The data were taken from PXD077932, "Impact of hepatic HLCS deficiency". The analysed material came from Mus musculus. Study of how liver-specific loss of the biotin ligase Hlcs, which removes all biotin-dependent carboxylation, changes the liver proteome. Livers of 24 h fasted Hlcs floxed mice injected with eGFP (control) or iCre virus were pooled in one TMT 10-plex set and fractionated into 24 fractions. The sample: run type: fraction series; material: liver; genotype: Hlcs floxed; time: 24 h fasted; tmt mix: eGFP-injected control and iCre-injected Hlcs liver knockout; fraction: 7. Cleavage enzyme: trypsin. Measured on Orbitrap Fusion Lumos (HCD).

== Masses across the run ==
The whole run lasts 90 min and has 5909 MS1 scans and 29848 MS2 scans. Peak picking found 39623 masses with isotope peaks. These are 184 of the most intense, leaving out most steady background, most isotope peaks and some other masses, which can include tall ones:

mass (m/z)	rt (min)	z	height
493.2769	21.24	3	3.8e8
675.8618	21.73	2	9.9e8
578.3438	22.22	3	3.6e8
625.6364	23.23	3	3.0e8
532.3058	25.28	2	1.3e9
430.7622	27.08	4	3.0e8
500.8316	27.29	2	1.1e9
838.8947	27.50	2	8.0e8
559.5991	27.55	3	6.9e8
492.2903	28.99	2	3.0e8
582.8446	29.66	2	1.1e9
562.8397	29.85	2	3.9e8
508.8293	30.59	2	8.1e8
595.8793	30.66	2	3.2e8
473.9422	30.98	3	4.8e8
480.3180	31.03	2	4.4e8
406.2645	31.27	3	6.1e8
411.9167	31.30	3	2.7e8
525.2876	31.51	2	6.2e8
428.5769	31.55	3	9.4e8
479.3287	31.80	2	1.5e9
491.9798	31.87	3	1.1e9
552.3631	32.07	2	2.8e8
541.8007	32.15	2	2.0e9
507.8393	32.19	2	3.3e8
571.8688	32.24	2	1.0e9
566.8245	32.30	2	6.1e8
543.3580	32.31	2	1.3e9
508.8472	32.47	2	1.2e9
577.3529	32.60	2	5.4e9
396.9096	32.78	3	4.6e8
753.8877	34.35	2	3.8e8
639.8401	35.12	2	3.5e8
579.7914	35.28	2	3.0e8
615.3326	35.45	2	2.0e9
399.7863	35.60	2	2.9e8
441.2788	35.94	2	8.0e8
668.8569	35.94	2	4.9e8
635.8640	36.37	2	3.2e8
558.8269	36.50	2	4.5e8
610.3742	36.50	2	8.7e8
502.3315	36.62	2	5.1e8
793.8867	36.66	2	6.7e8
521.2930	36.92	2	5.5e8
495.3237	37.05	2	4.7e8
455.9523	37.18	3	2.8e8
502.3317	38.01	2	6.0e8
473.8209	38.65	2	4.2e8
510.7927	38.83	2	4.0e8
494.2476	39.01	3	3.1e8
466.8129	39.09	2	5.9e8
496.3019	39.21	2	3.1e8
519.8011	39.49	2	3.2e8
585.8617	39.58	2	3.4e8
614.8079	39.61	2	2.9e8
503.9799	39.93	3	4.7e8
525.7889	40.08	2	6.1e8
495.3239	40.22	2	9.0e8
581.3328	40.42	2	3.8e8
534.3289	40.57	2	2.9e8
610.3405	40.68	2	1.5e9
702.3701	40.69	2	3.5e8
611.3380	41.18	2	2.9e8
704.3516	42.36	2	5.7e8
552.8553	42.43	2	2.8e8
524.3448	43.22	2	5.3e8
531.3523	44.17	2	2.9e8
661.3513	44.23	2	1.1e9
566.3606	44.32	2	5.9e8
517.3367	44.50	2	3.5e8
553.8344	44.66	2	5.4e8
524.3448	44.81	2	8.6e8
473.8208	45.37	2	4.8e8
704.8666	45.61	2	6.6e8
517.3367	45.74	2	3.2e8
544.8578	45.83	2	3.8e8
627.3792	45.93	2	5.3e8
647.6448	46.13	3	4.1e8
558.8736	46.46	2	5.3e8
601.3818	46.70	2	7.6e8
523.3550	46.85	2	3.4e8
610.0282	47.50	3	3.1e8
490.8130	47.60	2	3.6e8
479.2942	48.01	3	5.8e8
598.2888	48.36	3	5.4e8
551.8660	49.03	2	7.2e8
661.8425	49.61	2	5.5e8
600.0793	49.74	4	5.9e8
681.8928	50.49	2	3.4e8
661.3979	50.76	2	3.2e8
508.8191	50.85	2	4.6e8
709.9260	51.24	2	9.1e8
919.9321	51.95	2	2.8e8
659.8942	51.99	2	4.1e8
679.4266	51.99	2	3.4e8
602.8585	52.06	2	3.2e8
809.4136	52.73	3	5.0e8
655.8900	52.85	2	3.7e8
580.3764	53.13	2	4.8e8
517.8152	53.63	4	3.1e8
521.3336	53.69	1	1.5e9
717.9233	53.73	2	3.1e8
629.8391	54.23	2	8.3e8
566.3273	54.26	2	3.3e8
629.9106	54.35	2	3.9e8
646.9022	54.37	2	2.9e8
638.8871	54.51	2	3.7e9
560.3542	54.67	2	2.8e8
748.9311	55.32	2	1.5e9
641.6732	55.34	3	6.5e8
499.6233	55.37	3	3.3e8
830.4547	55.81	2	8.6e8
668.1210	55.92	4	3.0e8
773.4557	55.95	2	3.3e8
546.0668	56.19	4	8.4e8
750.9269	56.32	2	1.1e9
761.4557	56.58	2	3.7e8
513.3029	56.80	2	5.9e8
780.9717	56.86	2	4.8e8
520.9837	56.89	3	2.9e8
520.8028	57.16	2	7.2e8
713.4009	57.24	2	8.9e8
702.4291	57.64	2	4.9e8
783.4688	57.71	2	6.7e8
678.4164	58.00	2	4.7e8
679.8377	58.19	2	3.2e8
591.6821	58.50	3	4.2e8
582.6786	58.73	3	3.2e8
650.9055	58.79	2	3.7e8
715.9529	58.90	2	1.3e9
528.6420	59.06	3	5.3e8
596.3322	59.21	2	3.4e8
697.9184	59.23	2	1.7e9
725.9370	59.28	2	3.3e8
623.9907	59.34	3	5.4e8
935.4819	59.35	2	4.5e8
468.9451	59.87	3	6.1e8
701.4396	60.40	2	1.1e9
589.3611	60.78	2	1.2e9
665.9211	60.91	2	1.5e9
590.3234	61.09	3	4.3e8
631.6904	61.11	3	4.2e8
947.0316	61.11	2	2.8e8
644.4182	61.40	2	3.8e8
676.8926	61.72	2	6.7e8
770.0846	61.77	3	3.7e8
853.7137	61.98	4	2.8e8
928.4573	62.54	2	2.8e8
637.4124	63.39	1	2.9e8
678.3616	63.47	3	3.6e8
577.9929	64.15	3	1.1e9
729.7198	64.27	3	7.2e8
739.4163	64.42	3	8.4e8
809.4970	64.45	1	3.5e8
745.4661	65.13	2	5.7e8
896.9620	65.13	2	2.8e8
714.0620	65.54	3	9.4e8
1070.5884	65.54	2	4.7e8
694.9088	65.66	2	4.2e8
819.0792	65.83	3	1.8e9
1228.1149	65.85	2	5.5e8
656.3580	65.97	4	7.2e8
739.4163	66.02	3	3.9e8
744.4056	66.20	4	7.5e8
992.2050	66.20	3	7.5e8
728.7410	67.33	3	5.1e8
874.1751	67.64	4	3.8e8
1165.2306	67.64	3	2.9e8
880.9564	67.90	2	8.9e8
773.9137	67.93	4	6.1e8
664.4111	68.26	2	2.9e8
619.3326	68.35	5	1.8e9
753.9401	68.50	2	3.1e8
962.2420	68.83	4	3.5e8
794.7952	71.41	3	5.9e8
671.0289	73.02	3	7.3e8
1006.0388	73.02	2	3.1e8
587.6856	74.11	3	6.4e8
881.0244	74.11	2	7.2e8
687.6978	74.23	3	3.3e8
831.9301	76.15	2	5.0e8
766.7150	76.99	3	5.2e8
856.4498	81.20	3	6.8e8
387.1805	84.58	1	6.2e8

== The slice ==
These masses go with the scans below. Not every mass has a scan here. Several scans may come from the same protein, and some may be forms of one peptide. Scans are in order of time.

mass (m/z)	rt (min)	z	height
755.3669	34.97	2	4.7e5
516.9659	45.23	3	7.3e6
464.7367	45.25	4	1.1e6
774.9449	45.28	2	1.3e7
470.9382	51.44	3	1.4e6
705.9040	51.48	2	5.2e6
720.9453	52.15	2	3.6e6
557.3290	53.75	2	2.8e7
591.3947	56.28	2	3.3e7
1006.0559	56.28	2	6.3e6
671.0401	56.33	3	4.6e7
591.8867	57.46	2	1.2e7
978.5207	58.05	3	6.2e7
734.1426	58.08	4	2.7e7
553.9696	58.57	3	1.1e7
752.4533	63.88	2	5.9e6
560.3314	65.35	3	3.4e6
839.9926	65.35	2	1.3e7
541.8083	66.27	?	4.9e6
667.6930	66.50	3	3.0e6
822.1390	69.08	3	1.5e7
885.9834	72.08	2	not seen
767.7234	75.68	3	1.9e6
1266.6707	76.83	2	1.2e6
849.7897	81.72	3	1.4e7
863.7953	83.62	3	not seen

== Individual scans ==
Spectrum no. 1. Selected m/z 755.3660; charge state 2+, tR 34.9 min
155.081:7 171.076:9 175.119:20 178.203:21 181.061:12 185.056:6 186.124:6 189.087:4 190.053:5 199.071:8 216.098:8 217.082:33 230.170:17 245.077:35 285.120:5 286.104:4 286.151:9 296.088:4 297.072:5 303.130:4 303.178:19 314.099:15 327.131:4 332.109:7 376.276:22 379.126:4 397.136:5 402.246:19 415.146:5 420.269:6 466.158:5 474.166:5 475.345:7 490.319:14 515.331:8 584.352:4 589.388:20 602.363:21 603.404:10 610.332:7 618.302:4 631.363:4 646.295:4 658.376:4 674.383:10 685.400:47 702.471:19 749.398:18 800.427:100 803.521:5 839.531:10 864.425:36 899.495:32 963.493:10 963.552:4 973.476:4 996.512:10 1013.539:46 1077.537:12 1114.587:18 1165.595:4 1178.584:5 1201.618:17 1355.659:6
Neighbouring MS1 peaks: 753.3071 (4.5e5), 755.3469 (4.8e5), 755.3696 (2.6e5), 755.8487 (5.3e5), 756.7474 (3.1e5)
Putative peptide: [+42.0106]-M[+15.9949]DNQC[+57.0215]TVQVK[+229.1629]
Estimated confidence: highly likely, 90%
Marked peaks: 376.276 is y1, 475.345 is y2, 603.404 is y3, 702.471 is y4, 803.521 is y5, 963.552 is y6, 190.053 is b1, 230.170 is cleaved tag

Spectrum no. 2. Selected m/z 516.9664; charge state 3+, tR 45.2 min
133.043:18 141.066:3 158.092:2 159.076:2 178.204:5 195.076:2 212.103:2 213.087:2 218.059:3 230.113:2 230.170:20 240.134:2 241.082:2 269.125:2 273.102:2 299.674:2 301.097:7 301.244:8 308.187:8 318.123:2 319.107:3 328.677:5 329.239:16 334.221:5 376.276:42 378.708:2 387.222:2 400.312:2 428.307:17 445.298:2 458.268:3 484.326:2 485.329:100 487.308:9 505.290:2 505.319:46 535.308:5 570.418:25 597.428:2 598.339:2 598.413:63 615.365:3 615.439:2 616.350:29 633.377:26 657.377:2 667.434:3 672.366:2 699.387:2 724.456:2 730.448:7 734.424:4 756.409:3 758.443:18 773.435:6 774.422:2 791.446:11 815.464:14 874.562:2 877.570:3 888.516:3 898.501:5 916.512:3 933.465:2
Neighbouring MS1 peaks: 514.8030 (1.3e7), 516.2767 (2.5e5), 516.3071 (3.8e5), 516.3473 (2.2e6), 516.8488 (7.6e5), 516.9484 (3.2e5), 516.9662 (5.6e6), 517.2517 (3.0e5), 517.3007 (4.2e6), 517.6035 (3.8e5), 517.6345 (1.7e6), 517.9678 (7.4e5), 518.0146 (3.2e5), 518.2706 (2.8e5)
Putative peptide: [+229.1629]-VVGIC[+57.0215]GTQEK[+229.1629]
Estimated confidence: almost certain, 99%
Marked peaks: 376.276 is y1, 505.319 is y2, 633.377 is y3, 734.424 is y4, 791.446 is y5, 329.239 is b1, 428.307 is b2, 485.329 is b3, 598.413 is b4, 758.443 is b5, 815.464 is b6, 916.512 is b7, 487.308 is y2-H2O, 615.365 is y3-H2O, 616.350 is y3-NH3, 308.187 is y3-H2O^2+, 773.435 is y5-H2O, 774.422 is y5-NH3, 387.222 is y5-H2O^2+, 933.465 is y6-H2O, 898.501 is b7-H2O, 301.244 is a1, 400.312 is a2, 570.418 is a4, 730.448 is a5, 888.516 is a7, 141.066 is internal GT-H2O, 159.076 is internal GT, 212.103 is internal TQ-H2O, 218.059 is internal C[+57.0215]G, 230.113 is internal TQ, 301.097 is internal C[+57.0215]GT-H2O, 319.107 is internal C[+57.0215]GT, 133.043 is imm(C(cam)), 230.170 is cleaved tag

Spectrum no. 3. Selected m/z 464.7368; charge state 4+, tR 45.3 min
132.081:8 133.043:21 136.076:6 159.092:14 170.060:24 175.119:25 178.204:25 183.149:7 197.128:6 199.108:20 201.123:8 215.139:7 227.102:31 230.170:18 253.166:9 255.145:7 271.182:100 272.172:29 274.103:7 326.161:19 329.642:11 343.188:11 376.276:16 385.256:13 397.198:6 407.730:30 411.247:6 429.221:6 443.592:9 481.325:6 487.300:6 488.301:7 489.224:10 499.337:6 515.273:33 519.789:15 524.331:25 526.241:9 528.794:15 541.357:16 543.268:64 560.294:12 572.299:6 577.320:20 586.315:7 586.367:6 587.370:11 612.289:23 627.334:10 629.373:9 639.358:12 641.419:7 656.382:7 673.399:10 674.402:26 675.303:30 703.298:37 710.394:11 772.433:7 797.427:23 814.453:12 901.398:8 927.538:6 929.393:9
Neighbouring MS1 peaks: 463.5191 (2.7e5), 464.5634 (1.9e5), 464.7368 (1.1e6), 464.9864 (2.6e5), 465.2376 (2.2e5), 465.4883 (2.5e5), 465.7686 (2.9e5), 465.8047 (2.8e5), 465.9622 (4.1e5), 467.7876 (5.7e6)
Putative peptide: WRAEC[+57.0215]PELSADLRPR
Estimated confidence: almost certain, 99%
Marked peaks: 175.119 is y1, 272.172 is y2, 541.357 is y4, 271.182 is y4^2+, 656.382 is y5, 814.453 is y7, 407.730 is y7^2+, 927.538 is y8, 528.794 is y9^2+, 577.320 is y10^2+, 343.188 is b2, 543.268 is b4, 703.298 is b5, 929.393 is b7, 255.145 is y2-NH3, 411.247 is y3-NH3, 524.331 is y4-NH3, 639.358 is y5-NH3, 710.394 is y6-NH3, 797.427 is y7-NH3, 519.789 is y9-H2O^2+, 326.161 is b2-NH3, 397.198 is b3-NH3, 526.241 is b4-NH3, 515.273 is a4, 675.303 is a5, 901.398 is a7, 199.108 is internal PE-CO, 201.123 is internal LS, 227.102 is internal PE, 274.103 is internal SAD, 133.043 is imm(C(cam)), 159.092 is imm(W)

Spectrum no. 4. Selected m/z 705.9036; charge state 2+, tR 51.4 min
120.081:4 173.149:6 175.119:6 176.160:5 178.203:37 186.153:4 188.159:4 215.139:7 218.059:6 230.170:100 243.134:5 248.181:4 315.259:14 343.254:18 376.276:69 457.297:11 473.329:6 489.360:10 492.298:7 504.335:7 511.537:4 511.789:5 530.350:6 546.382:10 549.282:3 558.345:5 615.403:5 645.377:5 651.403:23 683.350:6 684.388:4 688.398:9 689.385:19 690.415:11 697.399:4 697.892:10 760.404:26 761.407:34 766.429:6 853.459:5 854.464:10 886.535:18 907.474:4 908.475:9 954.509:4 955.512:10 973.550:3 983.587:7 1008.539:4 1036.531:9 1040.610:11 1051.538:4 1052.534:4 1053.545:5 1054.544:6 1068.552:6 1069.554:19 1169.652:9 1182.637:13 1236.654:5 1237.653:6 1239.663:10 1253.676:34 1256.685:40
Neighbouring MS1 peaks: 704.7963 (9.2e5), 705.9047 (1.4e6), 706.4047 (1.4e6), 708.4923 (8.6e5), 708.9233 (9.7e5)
Putative peptide: [+229.1629]-LNTSDFQK[+229.1629]
Estimated confidence: almost certain, 99%
Marked peaks: 376.276 is y1, 504.335 is y2, 651.403 is y3, 766.429 is y4, 853.459 is y5, 954.509 is y6, 1068.552 is y7, 343.254 is b1, 457.297 is b2, 558.345 is b3, 645.377 is b4, 760.404 is b5, 907.474 is b6, 315.259 is a1, 530.350 is a3, 120.081 is imm(F), 230.170 is cleaved tag

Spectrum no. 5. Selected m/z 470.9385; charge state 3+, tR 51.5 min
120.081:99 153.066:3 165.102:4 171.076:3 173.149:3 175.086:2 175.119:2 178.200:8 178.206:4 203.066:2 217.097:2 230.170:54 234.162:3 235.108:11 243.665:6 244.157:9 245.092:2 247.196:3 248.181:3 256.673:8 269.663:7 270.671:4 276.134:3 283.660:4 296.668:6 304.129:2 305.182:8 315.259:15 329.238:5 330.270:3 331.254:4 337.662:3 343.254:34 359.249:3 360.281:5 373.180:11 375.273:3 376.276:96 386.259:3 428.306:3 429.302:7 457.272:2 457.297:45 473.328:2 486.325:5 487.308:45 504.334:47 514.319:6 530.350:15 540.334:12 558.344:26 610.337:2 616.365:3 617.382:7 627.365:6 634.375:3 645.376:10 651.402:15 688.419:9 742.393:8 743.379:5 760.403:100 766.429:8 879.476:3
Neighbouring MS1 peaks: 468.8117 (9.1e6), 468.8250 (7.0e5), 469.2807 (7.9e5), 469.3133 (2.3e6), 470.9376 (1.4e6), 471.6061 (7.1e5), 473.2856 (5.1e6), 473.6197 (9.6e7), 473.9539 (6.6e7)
The same neutral mass as scan 4, in a different charge state and at about the same time. Shared peaks include scan 4's b2, b3, b4, b5, y1, y2, y3 and y4.
Putative peptide: [+229.1629]-LNTSDFQK[+229.1629]
Estimated confidence: almost certain, 99%
Marked peaks: 376.276 is y1, 504.334 is y2, 651.402 is y3, 766.429 is y4, 343.254 is b1, 457.297 is b2, 558.344 is b3, 645.376 is b4, 760.403 is b5, 359.249 is y1-NH3, 486.325 is y2-H2O, 487.308 is y2-NH3, 244.157 is y2-NH3^2+, 634.375 is y3-NH3, 540.334 is b3-H2O, 627.365 is b4-H2O, 742.393 is b5-H2O, 743.379 is b5-NH3, 315.259 is a1, 429.302 is a2, 530.350 is a3, 617.382 is a4, 203.066 is internal SD, 276.134 is internal FQ, 120.081 is imm(F), 230.170 is cleaved tag

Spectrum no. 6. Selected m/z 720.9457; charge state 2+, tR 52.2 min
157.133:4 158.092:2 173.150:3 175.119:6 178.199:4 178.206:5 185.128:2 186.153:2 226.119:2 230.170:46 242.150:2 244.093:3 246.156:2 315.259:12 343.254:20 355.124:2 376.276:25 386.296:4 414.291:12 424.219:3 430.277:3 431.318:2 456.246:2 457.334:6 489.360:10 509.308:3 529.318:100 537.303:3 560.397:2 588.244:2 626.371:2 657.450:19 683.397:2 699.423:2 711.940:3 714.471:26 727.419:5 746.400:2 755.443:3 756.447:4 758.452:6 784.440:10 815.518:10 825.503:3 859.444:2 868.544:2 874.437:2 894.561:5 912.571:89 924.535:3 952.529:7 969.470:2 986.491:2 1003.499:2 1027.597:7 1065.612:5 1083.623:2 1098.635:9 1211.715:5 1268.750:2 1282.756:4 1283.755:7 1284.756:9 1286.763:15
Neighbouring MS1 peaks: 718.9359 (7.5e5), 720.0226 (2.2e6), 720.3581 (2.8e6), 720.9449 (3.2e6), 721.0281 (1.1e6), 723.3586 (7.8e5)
Putative peptide: [+229.1629]-LADPTGPALK[+229.1629]
Estimated confidence: almost certain, 99%
Marked peaks: 376.276 is y1, 489.360 is y2, 560.397 is y3, 657.450 is y4, 714.471 is y5, 815.518 is y6, 912.571 is y7, 1027.597 is y8, 1098.635 is y9, 343.254 is b1, 414.291 is b2, 529.318 is b3, 626.371 is b4, 727.419 is b5, 784.440 is b6, 952.529 is b8, 1065.612 is b9, 894.561 is y7-H2O, 315.259 is a1, 386.296 is a2, 699.423 is a5, 756.447 is a6, 924.535 is a8, 711.940 is p-H2O^2+, 157.133 is internal AL-CO, 185.128 is internal AL, 226.119 is internal GPA, 424.219 is internal PTGPA, 537.303 is internal PTGPAL, 230.170 is cleaved tag

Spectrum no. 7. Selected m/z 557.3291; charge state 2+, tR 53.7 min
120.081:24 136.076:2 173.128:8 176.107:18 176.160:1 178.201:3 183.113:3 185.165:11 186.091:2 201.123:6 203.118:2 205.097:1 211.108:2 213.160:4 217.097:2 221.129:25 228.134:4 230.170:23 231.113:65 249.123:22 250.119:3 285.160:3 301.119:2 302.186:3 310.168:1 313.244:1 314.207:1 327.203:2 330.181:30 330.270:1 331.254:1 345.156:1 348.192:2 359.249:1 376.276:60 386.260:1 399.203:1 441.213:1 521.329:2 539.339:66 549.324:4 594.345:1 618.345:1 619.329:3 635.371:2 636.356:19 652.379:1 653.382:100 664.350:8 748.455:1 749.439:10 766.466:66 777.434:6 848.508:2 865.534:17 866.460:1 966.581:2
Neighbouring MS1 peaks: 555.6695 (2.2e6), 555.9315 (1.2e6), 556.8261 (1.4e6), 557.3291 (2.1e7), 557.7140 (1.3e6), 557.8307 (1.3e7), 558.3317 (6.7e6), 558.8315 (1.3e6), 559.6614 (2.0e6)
Putative peptide: FTVLNYK[+229.1629]
Estimated confidence: almost certain, 99%
Marked peaks: 376.276 is y1, 539.339 is y2, 653.382 is y3, 766.466 is y4, 865.534 is y5, 966.581 is y6, 249.123 is b2, 348.192 is b3, 359.249 is y1-NH3, 521.329 is y2-H2O, 635.371 is y3-H2O, 636.356 is y3-NH3, 748.455 is y4-H2O, 749.439 is y4-NH3, 848.508 is y5-NH3, 231.113 is b2-H2O, 330.181 is b3-H2O, 221.129 is a2, 173.128 is internal TV-CO, 183.113 is internal TV-H2O, 185.165 is internal VL-CO, 201.123 is internal TV, 213.160 is internal VL, 228.134 is internal LN, 314.207 is internal TVL, 327.203 is internal VLN, 120.081 is imm(F), 136.076 is imm(Y), 230.170 is cleaved tag

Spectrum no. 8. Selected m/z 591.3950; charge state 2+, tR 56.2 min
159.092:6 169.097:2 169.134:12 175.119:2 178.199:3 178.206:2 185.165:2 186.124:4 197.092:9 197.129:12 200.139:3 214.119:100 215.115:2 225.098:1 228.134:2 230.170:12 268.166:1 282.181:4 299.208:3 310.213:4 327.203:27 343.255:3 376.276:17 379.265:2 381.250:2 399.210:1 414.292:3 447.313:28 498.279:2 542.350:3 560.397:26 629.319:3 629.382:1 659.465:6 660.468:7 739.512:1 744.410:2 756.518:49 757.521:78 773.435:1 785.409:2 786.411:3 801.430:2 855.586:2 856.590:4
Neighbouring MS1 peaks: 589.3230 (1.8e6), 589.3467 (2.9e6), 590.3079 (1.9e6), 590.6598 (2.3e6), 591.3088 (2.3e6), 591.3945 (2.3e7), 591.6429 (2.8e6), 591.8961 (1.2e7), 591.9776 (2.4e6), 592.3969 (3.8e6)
Putative peptide: VNIVPVIAK[+229.1629]
Estimated confidence: almost certain, 99%
Marked peaks: 376.276 is y1, 447.313 is y2, 560.397 is y3, 659.465 is y4, 756.518 is y5, 855.586 is y6, 214.119 is b2, 327.203 is b3, 197.092 is b2-NH3, 186.124 is a2, 299.208 is a3, 169.134 is internal VP-CO, 197.129 is internal VP, 200.139 is internal NI-CO, 228.134 is internal NI, 310.213 is internal IVP, 381.250 is internal PVIA, 230.170 is cleaved tag

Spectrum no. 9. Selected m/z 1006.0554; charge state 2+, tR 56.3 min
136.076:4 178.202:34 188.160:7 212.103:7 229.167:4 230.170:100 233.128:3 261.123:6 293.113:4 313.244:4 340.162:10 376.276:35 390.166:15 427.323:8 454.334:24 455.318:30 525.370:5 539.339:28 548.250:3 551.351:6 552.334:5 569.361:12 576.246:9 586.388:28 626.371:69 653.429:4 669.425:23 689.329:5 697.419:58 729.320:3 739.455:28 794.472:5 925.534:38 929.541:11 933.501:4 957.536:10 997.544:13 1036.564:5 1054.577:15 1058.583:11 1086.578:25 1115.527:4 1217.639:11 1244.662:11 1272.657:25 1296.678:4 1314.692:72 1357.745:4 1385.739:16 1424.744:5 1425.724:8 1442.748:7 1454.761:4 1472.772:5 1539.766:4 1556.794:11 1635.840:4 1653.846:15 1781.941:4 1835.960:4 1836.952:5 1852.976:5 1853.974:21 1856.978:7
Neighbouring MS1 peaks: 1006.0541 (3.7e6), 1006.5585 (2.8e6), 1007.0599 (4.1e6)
Putative peptide: K[+229.1629]PNQPYEWISYK[+229.1629]
Estimated confidence: almost certain, 99%
Marked peaks: 376.276 is y1, 539.339 is y2, 626.371 is y3, 739.455 is y4, 925.534 is y5, 1054.577 is y6, 1217.639 is y7, 1314.692 is y8, 1442.748 is y9, 1556.794 is y10, 1653.846 is y11, 455.318 is b2, 569.361 is b3, 697.419 is b4, 794.472 is b5, 957.536 is b6, 1086.578 is b7, 1272.657 is b8, 1385.739 is b9, 1472.772 is b10, 1635.840 is b11, 1036.564 is y6-H2O, 1296.678 is y8-H2O, 1424.744 is y9-H2O, 1425.724 is y9-NH3, 1539.766 is y10-NH3, 551.351 is b3-H2O, 552.334 is b3-NH3, 1454.761 is b10-H2O, 427.323 is a2, 669.425 is a4, 929.541 is a6, 1058.583 is a7, 1244.662 is a8, 1357.745 is a9, 997.544 is p-NH3^2+, 212.103 is internal PN, 233.128 is internal PY-CO, 261.123 is internal PY, 293.113 is internal YE, 340.162 is internal PNQ, 390.166 is internal PYE, 576.246 is internal PYEW, 689.329 is internal PYEWI, 729.320 is internal PNQPYE, 136.076 is imm(Y), 230.170 is cleaved tag

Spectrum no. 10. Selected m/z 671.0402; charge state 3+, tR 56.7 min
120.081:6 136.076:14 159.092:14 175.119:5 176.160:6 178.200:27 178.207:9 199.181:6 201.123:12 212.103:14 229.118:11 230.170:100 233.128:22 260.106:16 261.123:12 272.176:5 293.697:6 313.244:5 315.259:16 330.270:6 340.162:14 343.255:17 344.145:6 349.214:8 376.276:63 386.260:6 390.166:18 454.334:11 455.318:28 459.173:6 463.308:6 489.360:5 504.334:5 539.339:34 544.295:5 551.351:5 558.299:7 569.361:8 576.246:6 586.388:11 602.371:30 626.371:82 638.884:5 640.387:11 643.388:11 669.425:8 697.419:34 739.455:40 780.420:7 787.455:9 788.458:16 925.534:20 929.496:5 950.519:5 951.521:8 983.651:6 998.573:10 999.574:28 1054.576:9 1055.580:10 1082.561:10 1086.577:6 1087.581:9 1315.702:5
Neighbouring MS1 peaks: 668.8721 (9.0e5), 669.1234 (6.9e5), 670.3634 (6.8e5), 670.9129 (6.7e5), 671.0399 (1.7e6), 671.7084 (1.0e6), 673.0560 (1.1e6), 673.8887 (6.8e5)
Same neutral mass as scan 9, in a different charge state and at about the same time. The peaks in common include scan 9's b4, b7, y1, y2, y3, y4, y5 and y6.
Putative peptide: K[+229.1629]PNQPYEWISYK[+229.1629]
Estimated confidence: almost certain, 98%
Marked peaks: 376.276 is y1, 539.339 is y2, 626.371 is y3, 739.455 is y4, 925.534 is y5, 1054.576 is y6, 455.318 is b2, 569.361 is b3, 697.419 is b4, 349.214 is b4^2+, 1086.577 is b7, 551.351 is b3-H2O, 330.270 is a1, 669.425 is a4, 340.162 is internal PNQ, 390.166 is internal PYE, 576.246 is internal PYEW, 136.076 is imm(Y), 159.092 is imm(W), 230.170 is cleaved tag, 1055.580 is y6 M+1, 1087.581 is b7 M+1

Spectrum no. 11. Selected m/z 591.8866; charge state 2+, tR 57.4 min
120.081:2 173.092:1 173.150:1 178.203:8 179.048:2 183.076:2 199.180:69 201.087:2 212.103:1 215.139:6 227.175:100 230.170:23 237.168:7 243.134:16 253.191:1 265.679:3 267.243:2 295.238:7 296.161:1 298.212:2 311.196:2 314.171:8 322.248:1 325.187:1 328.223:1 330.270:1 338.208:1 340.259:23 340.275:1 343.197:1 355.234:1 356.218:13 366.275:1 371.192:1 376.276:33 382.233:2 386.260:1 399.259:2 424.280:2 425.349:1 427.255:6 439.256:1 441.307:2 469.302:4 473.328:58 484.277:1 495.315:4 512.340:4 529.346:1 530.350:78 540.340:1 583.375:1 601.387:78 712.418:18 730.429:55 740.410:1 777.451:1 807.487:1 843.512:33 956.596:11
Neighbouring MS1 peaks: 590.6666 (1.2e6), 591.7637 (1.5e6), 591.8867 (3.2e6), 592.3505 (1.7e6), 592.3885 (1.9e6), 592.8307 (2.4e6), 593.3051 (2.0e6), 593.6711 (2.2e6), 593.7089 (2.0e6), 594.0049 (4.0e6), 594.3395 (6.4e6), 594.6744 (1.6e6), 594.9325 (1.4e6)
Putative peptide: ILLLEAGPK[+229.1629]
Estimated confidence: almost certain, 99%
Marked peaks: 376.276 is y1, 473.328 is y2, 530.350 is y3, 601.387 is y4, 730.429 is y5, 843.512 is y6, 956.596 is y7, 227.175 is b2, 340.259 is b3, 512.340 is y3-H2O, 712.418 is y5-H2O, 322.248 is b3-H2O, 199.180 is a2, 583.375 is p-NH3^2+, 173.092 is internal EA-CO, 183.076 is internal EA-H2O, 201.087 is internal EA, 215.139 is internal LE-CO, 243.134 is internal LE, 296.161 is internal LEA-H2O, 314.171 is internal LEA, 338.208 is internal LLE-H2O, 356.218 is internal LLE, 371.192 is internal LEAG, 427.255 is internal LLEA, 469.302 is internal LLLE, 230.170 is cleaved tag

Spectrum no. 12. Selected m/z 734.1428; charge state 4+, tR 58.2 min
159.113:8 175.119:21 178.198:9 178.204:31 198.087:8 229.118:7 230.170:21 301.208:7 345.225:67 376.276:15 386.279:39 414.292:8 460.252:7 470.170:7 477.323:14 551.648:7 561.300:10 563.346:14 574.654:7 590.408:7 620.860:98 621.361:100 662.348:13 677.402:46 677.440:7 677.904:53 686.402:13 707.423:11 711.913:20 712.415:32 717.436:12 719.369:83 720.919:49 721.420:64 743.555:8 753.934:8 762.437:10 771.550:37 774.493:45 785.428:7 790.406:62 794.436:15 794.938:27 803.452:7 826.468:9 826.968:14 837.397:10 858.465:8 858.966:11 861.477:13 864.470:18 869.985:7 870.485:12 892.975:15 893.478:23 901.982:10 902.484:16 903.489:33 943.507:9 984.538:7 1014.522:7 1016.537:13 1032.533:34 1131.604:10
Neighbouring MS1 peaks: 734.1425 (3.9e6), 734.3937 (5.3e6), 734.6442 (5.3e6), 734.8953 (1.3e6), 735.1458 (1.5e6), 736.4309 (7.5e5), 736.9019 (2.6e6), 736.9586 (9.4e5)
Putative peptide: [+229.1629]-ALK[+229.1629]PPC[+57.0215]DLSM[+15.9949]QSVEIAGTTDGIR
Estimated confidence: almost certain, 99%
Marked peaks: 175.119 is y1, 345.225 is y3, 460.252 is y4, 561.300 is y5, 662.348 is y6, 719.369 is y7, 790.406 is y8, 903.489 is y9, 1032.533 is y10, 1131.604 is y11, 301.208 is b1, 414.292 is b2, 771.550 is b3, 386.279 is b3^2+, 563.346 is b6^2+, 620.860 is b7^2+, 677.402 is b8^2+, 720.919 is b9^2+, 794.436 is b10^2+, 858.465 is b11^2+, 901.982 is b12^2+, 1014.522 is y10-H2O, 711.913 is b9-H2O^2+, 785.428 is b10-H2O^2+, 892.975 is b12-H2O^2+, 743.555 is a3, 229.118 is internal DL, 470.170 is internal PPC[+57.0215]D, 230.170 is cleaved tag, 621.361 is b7^2+ M+1, 677.904 is b8^2+ M+1, 712.415 is b9-H2O^2+ M+1, 721.420 is b9^2+ M+1, 794.938 is b10^2+ M+1, 858.966 is b11^2+ M+1, 893.478 is b12-H2O^2+ M+1, 902.484 is b12^2+ M+1

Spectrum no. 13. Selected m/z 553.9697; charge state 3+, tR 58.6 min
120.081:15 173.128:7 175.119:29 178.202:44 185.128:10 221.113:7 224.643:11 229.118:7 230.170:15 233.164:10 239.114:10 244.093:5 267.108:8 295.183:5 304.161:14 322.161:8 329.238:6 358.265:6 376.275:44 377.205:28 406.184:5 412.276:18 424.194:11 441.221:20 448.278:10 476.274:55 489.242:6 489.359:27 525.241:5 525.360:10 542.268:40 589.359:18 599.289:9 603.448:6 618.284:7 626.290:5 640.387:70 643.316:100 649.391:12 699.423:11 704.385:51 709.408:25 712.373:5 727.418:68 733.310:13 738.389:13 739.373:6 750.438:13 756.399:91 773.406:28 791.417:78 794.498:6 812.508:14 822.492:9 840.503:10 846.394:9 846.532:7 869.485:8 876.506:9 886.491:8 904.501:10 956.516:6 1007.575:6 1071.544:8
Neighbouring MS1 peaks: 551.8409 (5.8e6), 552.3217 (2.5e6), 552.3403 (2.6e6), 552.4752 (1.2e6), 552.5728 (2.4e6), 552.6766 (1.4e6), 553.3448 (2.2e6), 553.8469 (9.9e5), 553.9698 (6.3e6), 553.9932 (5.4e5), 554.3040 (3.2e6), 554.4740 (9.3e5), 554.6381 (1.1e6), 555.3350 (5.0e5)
Putative peptide: [+229.1629]-M[+15.9949]VLDSILTTHER
Estimated confidence: almost certain, 99%
Marked peaks: 175.119 is y1, 304.161 is y2, 441.221 is y3, 221.113 is y3^2+, 542.268 is y4, 643.316 is y5, 322.161 is y5^2+, 756.399 is y6, 869.485 is y7, 956.516 is y8, 1071.544 is y9, 377.205 is b1, 476.274 is b2, 589.359 is b3, 704.385 is b4, 791.417 is b5, 904.501 is b6, 424.194 is y3-NH3, 525.241 is y4-NH3, 626.290 is y5-NH3, 738.389 is y6-H2O, 739.373 is y6-NH3, 412.276 is b2-CH4SO, 525.360 is b3-CH4SO, 640.387 is b4-CH4SO, 727.418 is b5-CH4SO, 773.406 is b5-H2O, 840.503 is b6-CH4SO, 886.491 is b6-H2O, 448.278 is a2, 876.506 is a6, 229.118 is internal LD, 239.114 is internal TH, 267.108 is internal HE, 230.170 is cleaved tag

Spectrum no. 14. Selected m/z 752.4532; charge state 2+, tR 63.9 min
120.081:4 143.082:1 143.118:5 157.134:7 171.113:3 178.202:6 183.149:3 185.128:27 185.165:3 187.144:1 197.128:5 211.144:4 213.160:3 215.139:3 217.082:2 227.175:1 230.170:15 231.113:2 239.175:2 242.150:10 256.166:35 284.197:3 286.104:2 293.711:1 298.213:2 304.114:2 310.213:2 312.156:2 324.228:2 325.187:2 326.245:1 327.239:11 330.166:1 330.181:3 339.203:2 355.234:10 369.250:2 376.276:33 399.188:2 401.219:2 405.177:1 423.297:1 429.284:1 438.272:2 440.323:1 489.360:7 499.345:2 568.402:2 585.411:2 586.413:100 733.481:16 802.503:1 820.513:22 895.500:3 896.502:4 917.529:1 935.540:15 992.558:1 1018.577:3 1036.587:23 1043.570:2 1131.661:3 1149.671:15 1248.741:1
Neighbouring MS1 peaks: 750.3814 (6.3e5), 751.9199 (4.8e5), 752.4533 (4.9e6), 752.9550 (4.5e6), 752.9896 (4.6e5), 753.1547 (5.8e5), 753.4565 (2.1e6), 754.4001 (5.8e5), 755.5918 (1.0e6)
Putative peptide: IAAVLTDSFPLK[+229.1629]
Estimated confidence: almost certain, 99%
Marked peaks: 376.276 is y1, 489.360 is y2, 586.413 is y3, 733.481 is y4, 820.513 is y5, 935.540 is y6, 1036.587 is y7, 1149.671 is y8, 1248.741 is y9, 185.128 is b2, 256.166 is b3, 355.234 is b4, 568.402 is y3-H2O, 802.503 is y5-H2O, 917.529 is y6-H2O, 1018.577 is y7-H2O, 1131.661 is y8-H2O, 157.134 is a2, 327.239 is a4, 143.082 is internal AA, 143.118 is internal AV-CO, 171.113 is internal AV, 183.149 is internal PL-CO, 185.165 is internal VL-CO, 187.144 is internal LT-CO, 197.128 is internal LT-H2O, 211.144 is internal PL, 213.160 is internal VL, 215.139 is internal LT, 217.082 is internal TD, 242.150 is internal AAV, 284.197 is internal AVL, 286.104 is internal TDS-H2O, 304.114 is internal TDS, 312.156 is internal LTD-H2O, 330.166 is internal LTD, 120.081 is imm(F), 230.170 is cleaved tag

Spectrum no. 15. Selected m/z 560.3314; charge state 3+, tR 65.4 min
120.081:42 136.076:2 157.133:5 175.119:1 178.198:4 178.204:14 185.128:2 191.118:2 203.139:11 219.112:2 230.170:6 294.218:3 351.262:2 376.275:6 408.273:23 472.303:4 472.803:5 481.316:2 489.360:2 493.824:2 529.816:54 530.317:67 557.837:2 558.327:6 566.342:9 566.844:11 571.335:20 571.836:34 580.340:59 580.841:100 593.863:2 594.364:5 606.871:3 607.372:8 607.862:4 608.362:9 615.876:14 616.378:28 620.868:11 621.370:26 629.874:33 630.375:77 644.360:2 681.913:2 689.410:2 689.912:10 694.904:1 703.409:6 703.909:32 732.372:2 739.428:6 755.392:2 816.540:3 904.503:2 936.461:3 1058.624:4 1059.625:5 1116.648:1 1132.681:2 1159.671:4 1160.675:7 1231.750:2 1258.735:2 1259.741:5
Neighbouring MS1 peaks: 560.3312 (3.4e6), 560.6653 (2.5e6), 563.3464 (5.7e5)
Putative peptide: [+229.1629]-K[+229.1629]LDQDTVFALA
Estimated confidence: almost certain, 99%
Marked peaks: 203.139 is y2, 294.218 is b1^2+, 408.273 is b3^2+, 472.303 is b4^2+, 1058.624 is b5, 529.816 is b5^2+, 1159.671 is b6, 580.340 is b6^2+, 1258.735 is b7, 629.874 is b7^2+, 703.409 is b8^2+, 185.128 is y2-H2O, 571.335 is b6-H2O^2+, 620.868 is b7-H2O^2+, 191.118 is internal FA-CO, 219.112 is internal FA, 120.081 is imm(F), 230.170 is cleaved tag, 472.803 is b4^2+ M+1, 530.317 is b5^2+ M+1, 1059.625 is b5 M+1

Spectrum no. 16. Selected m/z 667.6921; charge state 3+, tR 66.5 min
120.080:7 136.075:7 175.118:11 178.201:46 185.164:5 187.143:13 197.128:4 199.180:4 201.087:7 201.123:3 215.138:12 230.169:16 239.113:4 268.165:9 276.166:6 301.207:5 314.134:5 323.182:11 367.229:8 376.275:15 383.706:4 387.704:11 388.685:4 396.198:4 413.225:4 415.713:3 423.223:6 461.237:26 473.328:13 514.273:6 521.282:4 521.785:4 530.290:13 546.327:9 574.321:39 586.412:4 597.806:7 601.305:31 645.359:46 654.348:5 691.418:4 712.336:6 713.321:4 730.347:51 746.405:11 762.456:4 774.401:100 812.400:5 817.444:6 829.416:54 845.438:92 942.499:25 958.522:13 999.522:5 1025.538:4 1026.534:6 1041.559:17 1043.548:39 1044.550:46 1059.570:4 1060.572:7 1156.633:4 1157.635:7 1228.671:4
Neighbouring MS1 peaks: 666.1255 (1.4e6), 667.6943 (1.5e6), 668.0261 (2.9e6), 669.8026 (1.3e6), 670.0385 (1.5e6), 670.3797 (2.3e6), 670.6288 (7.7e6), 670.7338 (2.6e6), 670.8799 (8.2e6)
Putative peptide: [+229.1629]-AC[+57.0215]LAEAITLVESTHTR
Estimated confidence: almost certain, 99%
Marked peaks: 175.118 is y1, 276.166 is y2, 413.225 is y3, 514.273 is y4, 601.305 is y5, 730.347 is y6, 829.416 is y7, 942.499 is y8, 1043.548 is y9, 1156.633 is y10, 301.207 is b1, 461.237 is b2, 574.321 is b3, 645.359 is b4, 774.401 is b5, 845.438 is b6, 958.522 is b7, 1059.570 is b8, 396.198 is y3-NH3, 712.336 is y6-H2O, 713.321 is y6-NH3, 1025.538 is y9-H2O, 1041.559 is b8-H2O, 546.327 is a3, 746.405 is a5, 817.444 is a6, 187.143 is internal IT-CO, 197.128 is internal IT-H2O, 201.087 is internal AE, 215.138 is internal IT, 239.113 is internal TH, 230.169 is cleaved tag, 1044.550 is y9 M+1

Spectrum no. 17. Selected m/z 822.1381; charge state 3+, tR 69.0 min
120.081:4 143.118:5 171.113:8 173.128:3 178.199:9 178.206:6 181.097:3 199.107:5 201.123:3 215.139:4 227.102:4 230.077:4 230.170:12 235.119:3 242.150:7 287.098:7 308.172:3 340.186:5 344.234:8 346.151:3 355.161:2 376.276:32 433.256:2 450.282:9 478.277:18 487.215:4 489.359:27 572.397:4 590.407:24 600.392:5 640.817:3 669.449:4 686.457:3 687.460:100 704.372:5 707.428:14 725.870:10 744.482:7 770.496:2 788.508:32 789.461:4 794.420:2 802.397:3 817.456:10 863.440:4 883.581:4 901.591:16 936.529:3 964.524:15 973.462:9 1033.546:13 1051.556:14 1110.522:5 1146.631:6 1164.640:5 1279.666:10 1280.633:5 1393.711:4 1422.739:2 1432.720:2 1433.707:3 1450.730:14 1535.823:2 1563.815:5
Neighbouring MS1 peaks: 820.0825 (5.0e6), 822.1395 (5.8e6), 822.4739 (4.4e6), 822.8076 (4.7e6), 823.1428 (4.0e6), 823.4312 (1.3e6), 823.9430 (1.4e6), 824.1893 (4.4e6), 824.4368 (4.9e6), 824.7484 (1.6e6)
Putative peptide: GIAVHPELFSIDNGLLTPTLK[+229.1629]
Estimated confidence: almost certain, 99%
Marked peaks: 376.276 is y1, 489.359 is y2, 590.407 is y3, 687.460 is y4, 344.234 is y4^2+, 788.508 is y5, 901.591 is y6, 707.428 is y11^2+, 171.113 is b2, 242.150 is b3, 478.277 is b5, 704.372 is b7, 817.456 is b8, 964.524 is b9, 1051.556 is b10, 1164.640 is b11, 1279.666 is b12, 1393.711 is b13, 1450.730 is b14, 725.870 is b14^2+, 1563.815 is b15, 572.397 is y3-H2O, 669.449 is y4-H2O, 770.496 is y5-H2O, 883.581 is y6-H2O, 936.529 is y15-H2O^2+, 1033.546 is b10-H2O, 1146.631 is b11-H2O, 1432.720 is b14-H2O, 1433.707 is b14-NH3, 143.118 is a2, 450.282 is a5, 789.461 is a8, 1422.739 is a14, 1535.823 is a15, 173.128 is internal SI-CO, 181.097 is internal TP-H2O, 199.107 is internal TP, 201.123 is internal SI, 215.139 is internal LT, 227.102 is internal PE, 230.077 is internal DN, 235.119 is internal HP, 287.098 is internal DNG, 308.172 is internal AVH, 340.186 is internal PEL, 120.081 is imm(F), 230.170 is cleaved tag

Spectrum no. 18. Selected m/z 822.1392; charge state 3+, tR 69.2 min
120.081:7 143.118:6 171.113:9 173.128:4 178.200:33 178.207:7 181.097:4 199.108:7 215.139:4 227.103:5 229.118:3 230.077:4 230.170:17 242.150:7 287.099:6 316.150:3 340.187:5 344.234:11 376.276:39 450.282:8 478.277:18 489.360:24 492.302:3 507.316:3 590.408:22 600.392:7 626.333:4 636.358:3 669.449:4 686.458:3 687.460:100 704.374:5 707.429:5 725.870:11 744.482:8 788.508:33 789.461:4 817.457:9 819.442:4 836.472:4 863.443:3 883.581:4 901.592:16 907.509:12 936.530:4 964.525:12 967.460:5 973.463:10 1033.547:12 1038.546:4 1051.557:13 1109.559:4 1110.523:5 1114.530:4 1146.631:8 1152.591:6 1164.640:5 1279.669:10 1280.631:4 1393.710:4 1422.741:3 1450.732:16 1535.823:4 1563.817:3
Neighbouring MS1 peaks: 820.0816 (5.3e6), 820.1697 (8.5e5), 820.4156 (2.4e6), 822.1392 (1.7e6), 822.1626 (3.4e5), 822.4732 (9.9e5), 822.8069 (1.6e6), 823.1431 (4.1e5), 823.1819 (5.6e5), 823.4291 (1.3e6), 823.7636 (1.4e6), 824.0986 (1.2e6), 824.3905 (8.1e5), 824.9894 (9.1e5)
Same precursor as scan 17 and at about the same time. Recurring here: that scan's y1, y2, y3, y4, y4^2+, y5, y6 and y11^2+.
Putative peptide: GIAVHPELFSIDNGLLTPTLK[+229.1629]
Estimated confidence: almost certain, 99%
Marked peaks: 376.276 is y1, 489.360 is y2, 590.408 is y3, 687.460 is y4, 344.234 is y4^2+, 788.508 is y5, 901.592 is y6, 707.429 is y11^2+, 171.113 is b2, 242.150 is b3, 478.277 is b5, 704.374 is b7, 817.457 is b8, 964.525 is b9, 1051.557 is b10, 1164.640 is b11, 1279.669 is b12, 1393.710 is b13, 1450.732 is b14, 725.870 is b14^2+, 1563.817 is b15, 669.449 is y4-H2O, 883.581 is y6-H2O, 936.530 is y15-H2O^2+, 1033.547 is b10-H2O, 1146.631 is b11-H2O, 143.118 is a2, 450.282 is a5, 789.461 is a8, 1422.741 is a14, 1535.823 is a15, 181.097 is internal TP-H2O, 199.108 is internal TP, 215.139 is internal LT, 227.103 is internal PE, 229.118 is internal ID, 230.077 is internal DN, 287.099 is internal DNG, 316.150 is internal SID, 340.187 is internal PEL, 120.081 is imm(F), 230.170 is cleaved tag

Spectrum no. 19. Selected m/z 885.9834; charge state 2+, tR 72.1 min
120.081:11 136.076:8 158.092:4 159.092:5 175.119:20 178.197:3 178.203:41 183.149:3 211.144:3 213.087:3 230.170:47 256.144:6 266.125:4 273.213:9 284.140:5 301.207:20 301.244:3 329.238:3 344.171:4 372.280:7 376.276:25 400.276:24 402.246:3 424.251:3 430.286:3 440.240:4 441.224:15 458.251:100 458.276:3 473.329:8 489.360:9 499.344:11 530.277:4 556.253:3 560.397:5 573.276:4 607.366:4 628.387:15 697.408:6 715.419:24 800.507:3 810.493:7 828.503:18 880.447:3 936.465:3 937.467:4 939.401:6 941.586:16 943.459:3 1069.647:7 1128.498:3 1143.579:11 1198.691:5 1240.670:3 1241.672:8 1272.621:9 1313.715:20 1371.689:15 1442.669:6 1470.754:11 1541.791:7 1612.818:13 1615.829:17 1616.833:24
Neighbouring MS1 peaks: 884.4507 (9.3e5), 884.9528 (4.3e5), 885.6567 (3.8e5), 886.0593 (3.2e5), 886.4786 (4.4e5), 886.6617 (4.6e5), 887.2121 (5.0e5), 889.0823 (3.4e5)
Putative peptide: [+229.1629]-AVVESLLQEDPWR
Estimated confidence: almost certain, 99%
Marked peaks: 175.119 is y1, 458.251 is y3, 573.276 is y4, 943.459 is y7, 1143.579 is y9, 1272.621 is y10, 1371.689 is y11, 1470.754 is y12, 301.207 is b1, 400.276 is b2, 499.344 is b3, 628.387 is b4, 715.419 is b5, 828.503 is b6, 941.586 is b7, 1069.647 is b8, 1198.691 is b9, 1313.715 is b10, 158.092 is y1-NH3, 344.171 is y2-NH3, 440.240 is y3-H2O, 441.224 is y3-NH3, 556.253 is y4-NH3, 697.408 is b5-H2O, 810.493 is b6-H2O, 273.213 is a1, 372.280 is a2, 800.507 is a6, 213.087 is internal DP, 256.144 is internal PW-CO, 284.140 is internal PW, 159.092 is imm(W), 230.170 is cleaved tag

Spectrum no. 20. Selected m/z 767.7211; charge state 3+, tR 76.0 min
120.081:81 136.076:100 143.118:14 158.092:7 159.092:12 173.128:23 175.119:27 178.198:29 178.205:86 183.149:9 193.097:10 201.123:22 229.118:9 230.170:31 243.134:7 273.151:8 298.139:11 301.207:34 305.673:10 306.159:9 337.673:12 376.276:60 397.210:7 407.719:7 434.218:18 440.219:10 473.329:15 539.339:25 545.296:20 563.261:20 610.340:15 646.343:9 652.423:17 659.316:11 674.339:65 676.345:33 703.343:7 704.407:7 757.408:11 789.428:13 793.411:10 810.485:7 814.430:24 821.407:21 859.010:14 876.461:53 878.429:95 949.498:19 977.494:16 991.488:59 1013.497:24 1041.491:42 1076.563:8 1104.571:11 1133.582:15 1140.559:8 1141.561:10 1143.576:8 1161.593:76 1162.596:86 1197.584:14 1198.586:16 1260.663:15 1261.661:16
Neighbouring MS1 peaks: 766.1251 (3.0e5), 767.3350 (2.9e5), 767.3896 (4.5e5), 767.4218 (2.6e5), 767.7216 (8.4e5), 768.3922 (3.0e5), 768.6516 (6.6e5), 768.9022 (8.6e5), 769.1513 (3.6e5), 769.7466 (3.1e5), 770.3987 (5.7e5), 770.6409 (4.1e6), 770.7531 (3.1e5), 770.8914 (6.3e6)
Putative peptide: [+229.1629]-APM[+15.9949]EFGYVGIDSILEQMR
Estimated confidence: almost certain, 99%
Marked peaks: 175.119 is y1, 306.159 is y2, 434.218 is y3, 563.261 is y4, 676.345 is y5, 789.428 is y6, 876.461 is y7, 991.488 is y8, 1104.571 is y9, 1161.593 is y10, 1260.663 is y11, 301.207 is b1, 545.296 is b3, 674.339 is b4, 821.407 is b5, 878.429 is b6, 1041.491 is b7, 1140.559 is b8, 1197.584 is b9, 158.092 is y1-NH3, 659.316 is y5-NH3, 1143.576 is y10-H2O, 610.340 is b4-CH4SO, 757.408 is b5-CH4SO, 814.430 is b6-CH4SO, 977.494 is b7-CH4SO, 1076.563 is b8-CH4SO, 1133.582 is b9-CH4SO, 646.343 is a4, 793.411 is a5, 1013.497 is a7, 173.128 is internal SI-CO, 201.123 is internal SI, 229.118 is internal ID, 243.134 is internal LE, 120.081 is imm(F), 136.076 is imm(Y), 230.170 is cleaved tag, 1141.561 is b8 M+1, 1162.596 is y10 M+1, 1198.586 is b9 M+1, 1261.661 is y11 M+1

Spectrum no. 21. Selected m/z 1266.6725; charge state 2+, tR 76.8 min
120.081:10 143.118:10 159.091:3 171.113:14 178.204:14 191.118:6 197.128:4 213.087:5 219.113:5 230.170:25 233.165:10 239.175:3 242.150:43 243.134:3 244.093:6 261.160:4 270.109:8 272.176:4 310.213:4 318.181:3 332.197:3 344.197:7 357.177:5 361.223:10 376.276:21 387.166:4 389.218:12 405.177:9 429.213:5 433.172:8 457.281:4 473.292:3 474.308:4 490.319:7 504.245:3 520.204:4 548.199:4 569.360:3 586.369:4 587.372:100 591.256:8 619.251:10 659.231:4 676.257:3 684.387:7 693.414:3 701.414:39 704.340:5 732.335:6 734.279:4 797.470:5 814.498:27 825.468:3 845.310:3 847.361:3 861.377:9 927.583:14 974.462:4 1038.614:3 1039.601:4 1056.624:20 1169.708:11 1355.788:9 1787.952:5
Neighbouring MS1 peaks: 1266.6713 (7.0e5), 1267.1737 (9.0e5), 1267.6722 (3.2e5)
Putative peptide: GLAFIQDPDGYWIEILNPNK[+229.1629]
Estimated confidence: almost certain, 99%
Marked peaks: 376.276 is y1, 490.319 is y2, 587.372 is y3, 701.414 is y4, 814.498 is y5, 927.583 is y6, 1056.624 is y7, 1169.708 is y8, 1355.788 is y9, 1787.952 is y13, 171.113 is b2, 242.150 is b3, 389.218 is b4, 473.292 is y2-NH3, 569.360 is y3-H2O, 684.387 is y4-NH3, 797.470 is y5-NH3, 1038.614 is y7-H2O, 1039.601 is y7-NH3, 143.118 is a2, 361.223 is a4, 191.118 is internal AF-CO, 213.087 is internal DP, 219.113 is internal AF, 233.165 is internal FI-CO, 243.134 is internal IE, 244.093 is internal QD, 261.160 is internal FI, 270.109 is internal PDG, 332.197 is internal LAF, 357.177 is internal IQD, 429.213 is internal WIE, 433.172 is internal PDGY, 504.245 is internal FIQD, 619.251 is internal PDGYW, 732.335 is internal PDGYWI, 120.081 is imm(F), 159.091 is imm(W), 230.170 is cleaved tag

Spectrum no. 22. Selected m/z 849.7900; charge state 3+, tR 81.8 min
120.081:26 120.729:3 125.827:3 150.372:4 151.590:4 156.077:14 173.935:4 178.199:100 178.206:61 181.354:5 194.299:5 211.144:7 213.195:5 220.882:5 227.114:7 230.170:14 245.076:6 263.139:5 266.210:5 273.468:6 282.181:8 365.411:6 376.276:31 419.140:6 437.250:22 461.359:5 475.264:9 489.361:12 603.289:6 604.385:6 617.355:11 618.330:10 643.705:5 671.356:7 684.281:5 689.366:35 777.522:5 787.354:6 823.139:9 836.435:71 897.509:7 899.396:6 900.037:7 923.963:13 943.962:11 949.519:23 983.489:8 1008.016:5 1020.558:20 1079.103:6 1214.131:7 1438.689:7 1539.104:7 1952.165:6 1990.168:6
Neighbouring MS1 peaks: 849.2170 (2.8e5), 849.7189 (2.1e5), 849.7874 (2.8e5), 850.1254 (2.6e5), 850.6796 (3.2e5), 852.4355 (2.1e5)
Putative peptide: [+229.1629]-ATESAFIASTDDVLISFLPLAH
Estimated confidence: highly likely, 90%
Marked peaks: 156.077 is y1, 227.114 is y2, 437.250 is y4, 618.330 is b4, 689.366 is b5, 836.435 is b6, 949.519 is b7, 1020.558 is b8, 1438.689 is b12, 671.356 is b5-H2O, 282.181 is internal PLA, 419.140 is internal STDD, 120.081 is imm(F), 230.170 is cleaved tag

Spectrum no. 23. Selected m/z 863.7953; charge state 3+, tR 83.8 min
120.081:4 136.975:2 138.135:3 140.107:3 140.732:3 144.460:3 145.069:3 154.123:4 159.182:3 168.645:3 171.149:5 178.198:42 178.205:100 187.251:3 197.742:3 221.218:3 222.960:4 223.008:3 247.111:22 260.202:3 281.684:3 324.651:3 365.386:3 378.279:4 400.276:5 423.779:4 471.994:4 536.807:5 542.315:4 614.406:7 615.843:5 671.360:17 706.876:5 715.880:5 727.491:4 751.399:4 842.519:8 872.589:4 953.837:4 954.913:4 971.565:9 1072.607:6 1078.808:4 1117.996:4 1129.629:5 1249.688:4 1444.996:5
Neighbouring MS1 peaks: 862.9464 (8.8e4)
Putative peptide: [+229.1629]-AVLTIDETGTEAAAVTVLQMVPM
Estimated confidence: highly likely, 90%
Marked peaks: 247.111 is y2, 400.276 is b2, 614.406 is b4, 727.491 is b5, 842.519 is b6, 971.565 is b7, 1072.607 is b8, 1129.629 is b9

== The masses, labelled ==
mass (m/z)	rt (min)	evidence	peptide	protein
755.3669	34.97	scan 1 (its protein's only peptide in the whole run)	[+42.0106]-M[+15.9949]DNQC[+57.0215]TVQVK[+229.1629]	Mllt1 (rests on one peptide)
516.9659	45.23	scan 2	[+229.1629]-VVGIC[+57.0215]GTQEK[+229.1629]	Ptgr2
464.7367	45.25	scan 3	WRAEC[+57.0215]PELSADLRPR	Ttpa
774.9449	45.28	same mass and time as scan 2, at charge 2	[+229.1629]-VVGIC[+57.0215]GTQEK[+229.1629]	Ptgr2
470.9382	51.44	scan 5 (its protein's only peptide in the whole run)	[+229.1629]-LNTSDFQK[+229.1629]	Akt1s1 (rests on one peptide)
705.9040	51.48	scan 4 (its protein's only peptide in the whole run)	[+229.1629]-LNTSDFQK[+229.1629]	Akt1s1 (rests on one peptide)
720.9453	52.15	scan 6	[+229.1629]-LADPTGPALK[+229.1629]	Septin9
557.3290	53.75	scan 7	FTVLNYK[+229.1629]	Ptgr2
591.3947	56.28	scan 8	VNIVPVIAK[+229.1629]	Septin9 (or a close relative)
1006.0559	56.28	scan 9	K[+229.1629]PNQPYEWISYK[+229.1629]	Acsl1
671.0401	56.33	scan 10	K[+229.1629]PNQPYEWISYK[+229.1629]	Acsl1
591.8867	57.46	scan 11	ILLLEAGPK[+229.1629]	Coq6
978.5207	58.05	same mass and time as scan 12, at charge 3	[+229.1629]-ALK[+229.1629]PPC[+57.0215]DLSM[+15.9949]QSVEIAGTTDGIR	Acsl1
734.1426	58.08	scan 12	[+229.1629]-ALK[+229.1629]PPC[+57.0215]DLSM[+15.9949]QSVEIAGTTDGIR	Acsl1
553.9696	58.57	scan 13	[+229.1629]-M[+15.9949]VLDSILTTHER	Mrpl48
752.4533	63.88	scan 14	IAAVLTDSFPLK[+229.1629]	Ttpa
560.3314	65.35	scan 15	[+229.1629]-K[+229.1629]LDQDTVFALA	Serpina1a (or a close relative)
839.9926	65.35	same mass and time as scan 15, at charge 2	[+229.1629]-K[+229.1629]LDQDTVFALA	Serpina1a (or a close relative)
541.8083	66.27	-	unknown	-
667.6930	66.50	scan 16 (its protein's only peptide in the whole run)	[+229.1629]-AC[+57.0215]LAEAITLVESTHTR	Mmaa (rests on one peptide)
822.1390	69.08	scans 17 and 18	GIAVHPELFSIDNGLLTPTLK[+229.1629]	Acsl1
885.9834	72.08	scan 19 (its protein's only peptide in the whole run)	[+229.1629]-AVVESLLQEDPWR	Hnf1a (rests on one peptide)
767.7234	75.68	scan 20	[+229.1629]-APM[+15.9949]EFGYVGIDSILEQMR	Septin9
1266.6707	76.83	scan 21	GLAFIQDPDGYWIEILNPNK[+229.1629]	Glo1
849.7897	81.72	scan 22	[+229.1629]-ATESAFIASTDDVLISFLPLAH	Acsl1
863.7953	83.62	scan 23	[+229.1629]-AVLTIDETGTEAAAVTVLQMVPM	Serpina1a

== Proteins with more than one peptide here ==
- Scans 2 and 7: 2 peptides of Prostaglandin reductase 2 (Ptgr2, Q8VDQ1). These scans cover residues 183-192 and 287-293 of its 351 residues.
- Scans 3 and 14: 2 peptides of Alpha-tocopherol transfer protein (Ttpa, Q8BWP5). These scans cover residues 76-90 and 179-190 of its 278 residues.
- Scans 6, 8 and 20: 3 peptides of Septin-9 (Septin9, Q80UG5). These scans cover residues 19-28, 270-287 and 435-443 of its 583 residues. 1 of the peptides could also come from a close relative.
- Scans 9, 10, 12, 17, 18 and 22: 4 peptides of Long-chain-fatty-acid--CoA ligase 1 (Acsl1, P41216). These scans cover residues 50-72, 114-125, 304-325 and 656-676 of its 699 residues.
- Scans 15 and 23: 2 peptides of Alpha-1-antitrypsin 1-1 (Serpina1a, P07758). These scans cover residues 193-203 and 355-377 of its 413 residues. 1 of the peptides could also come from a close relative.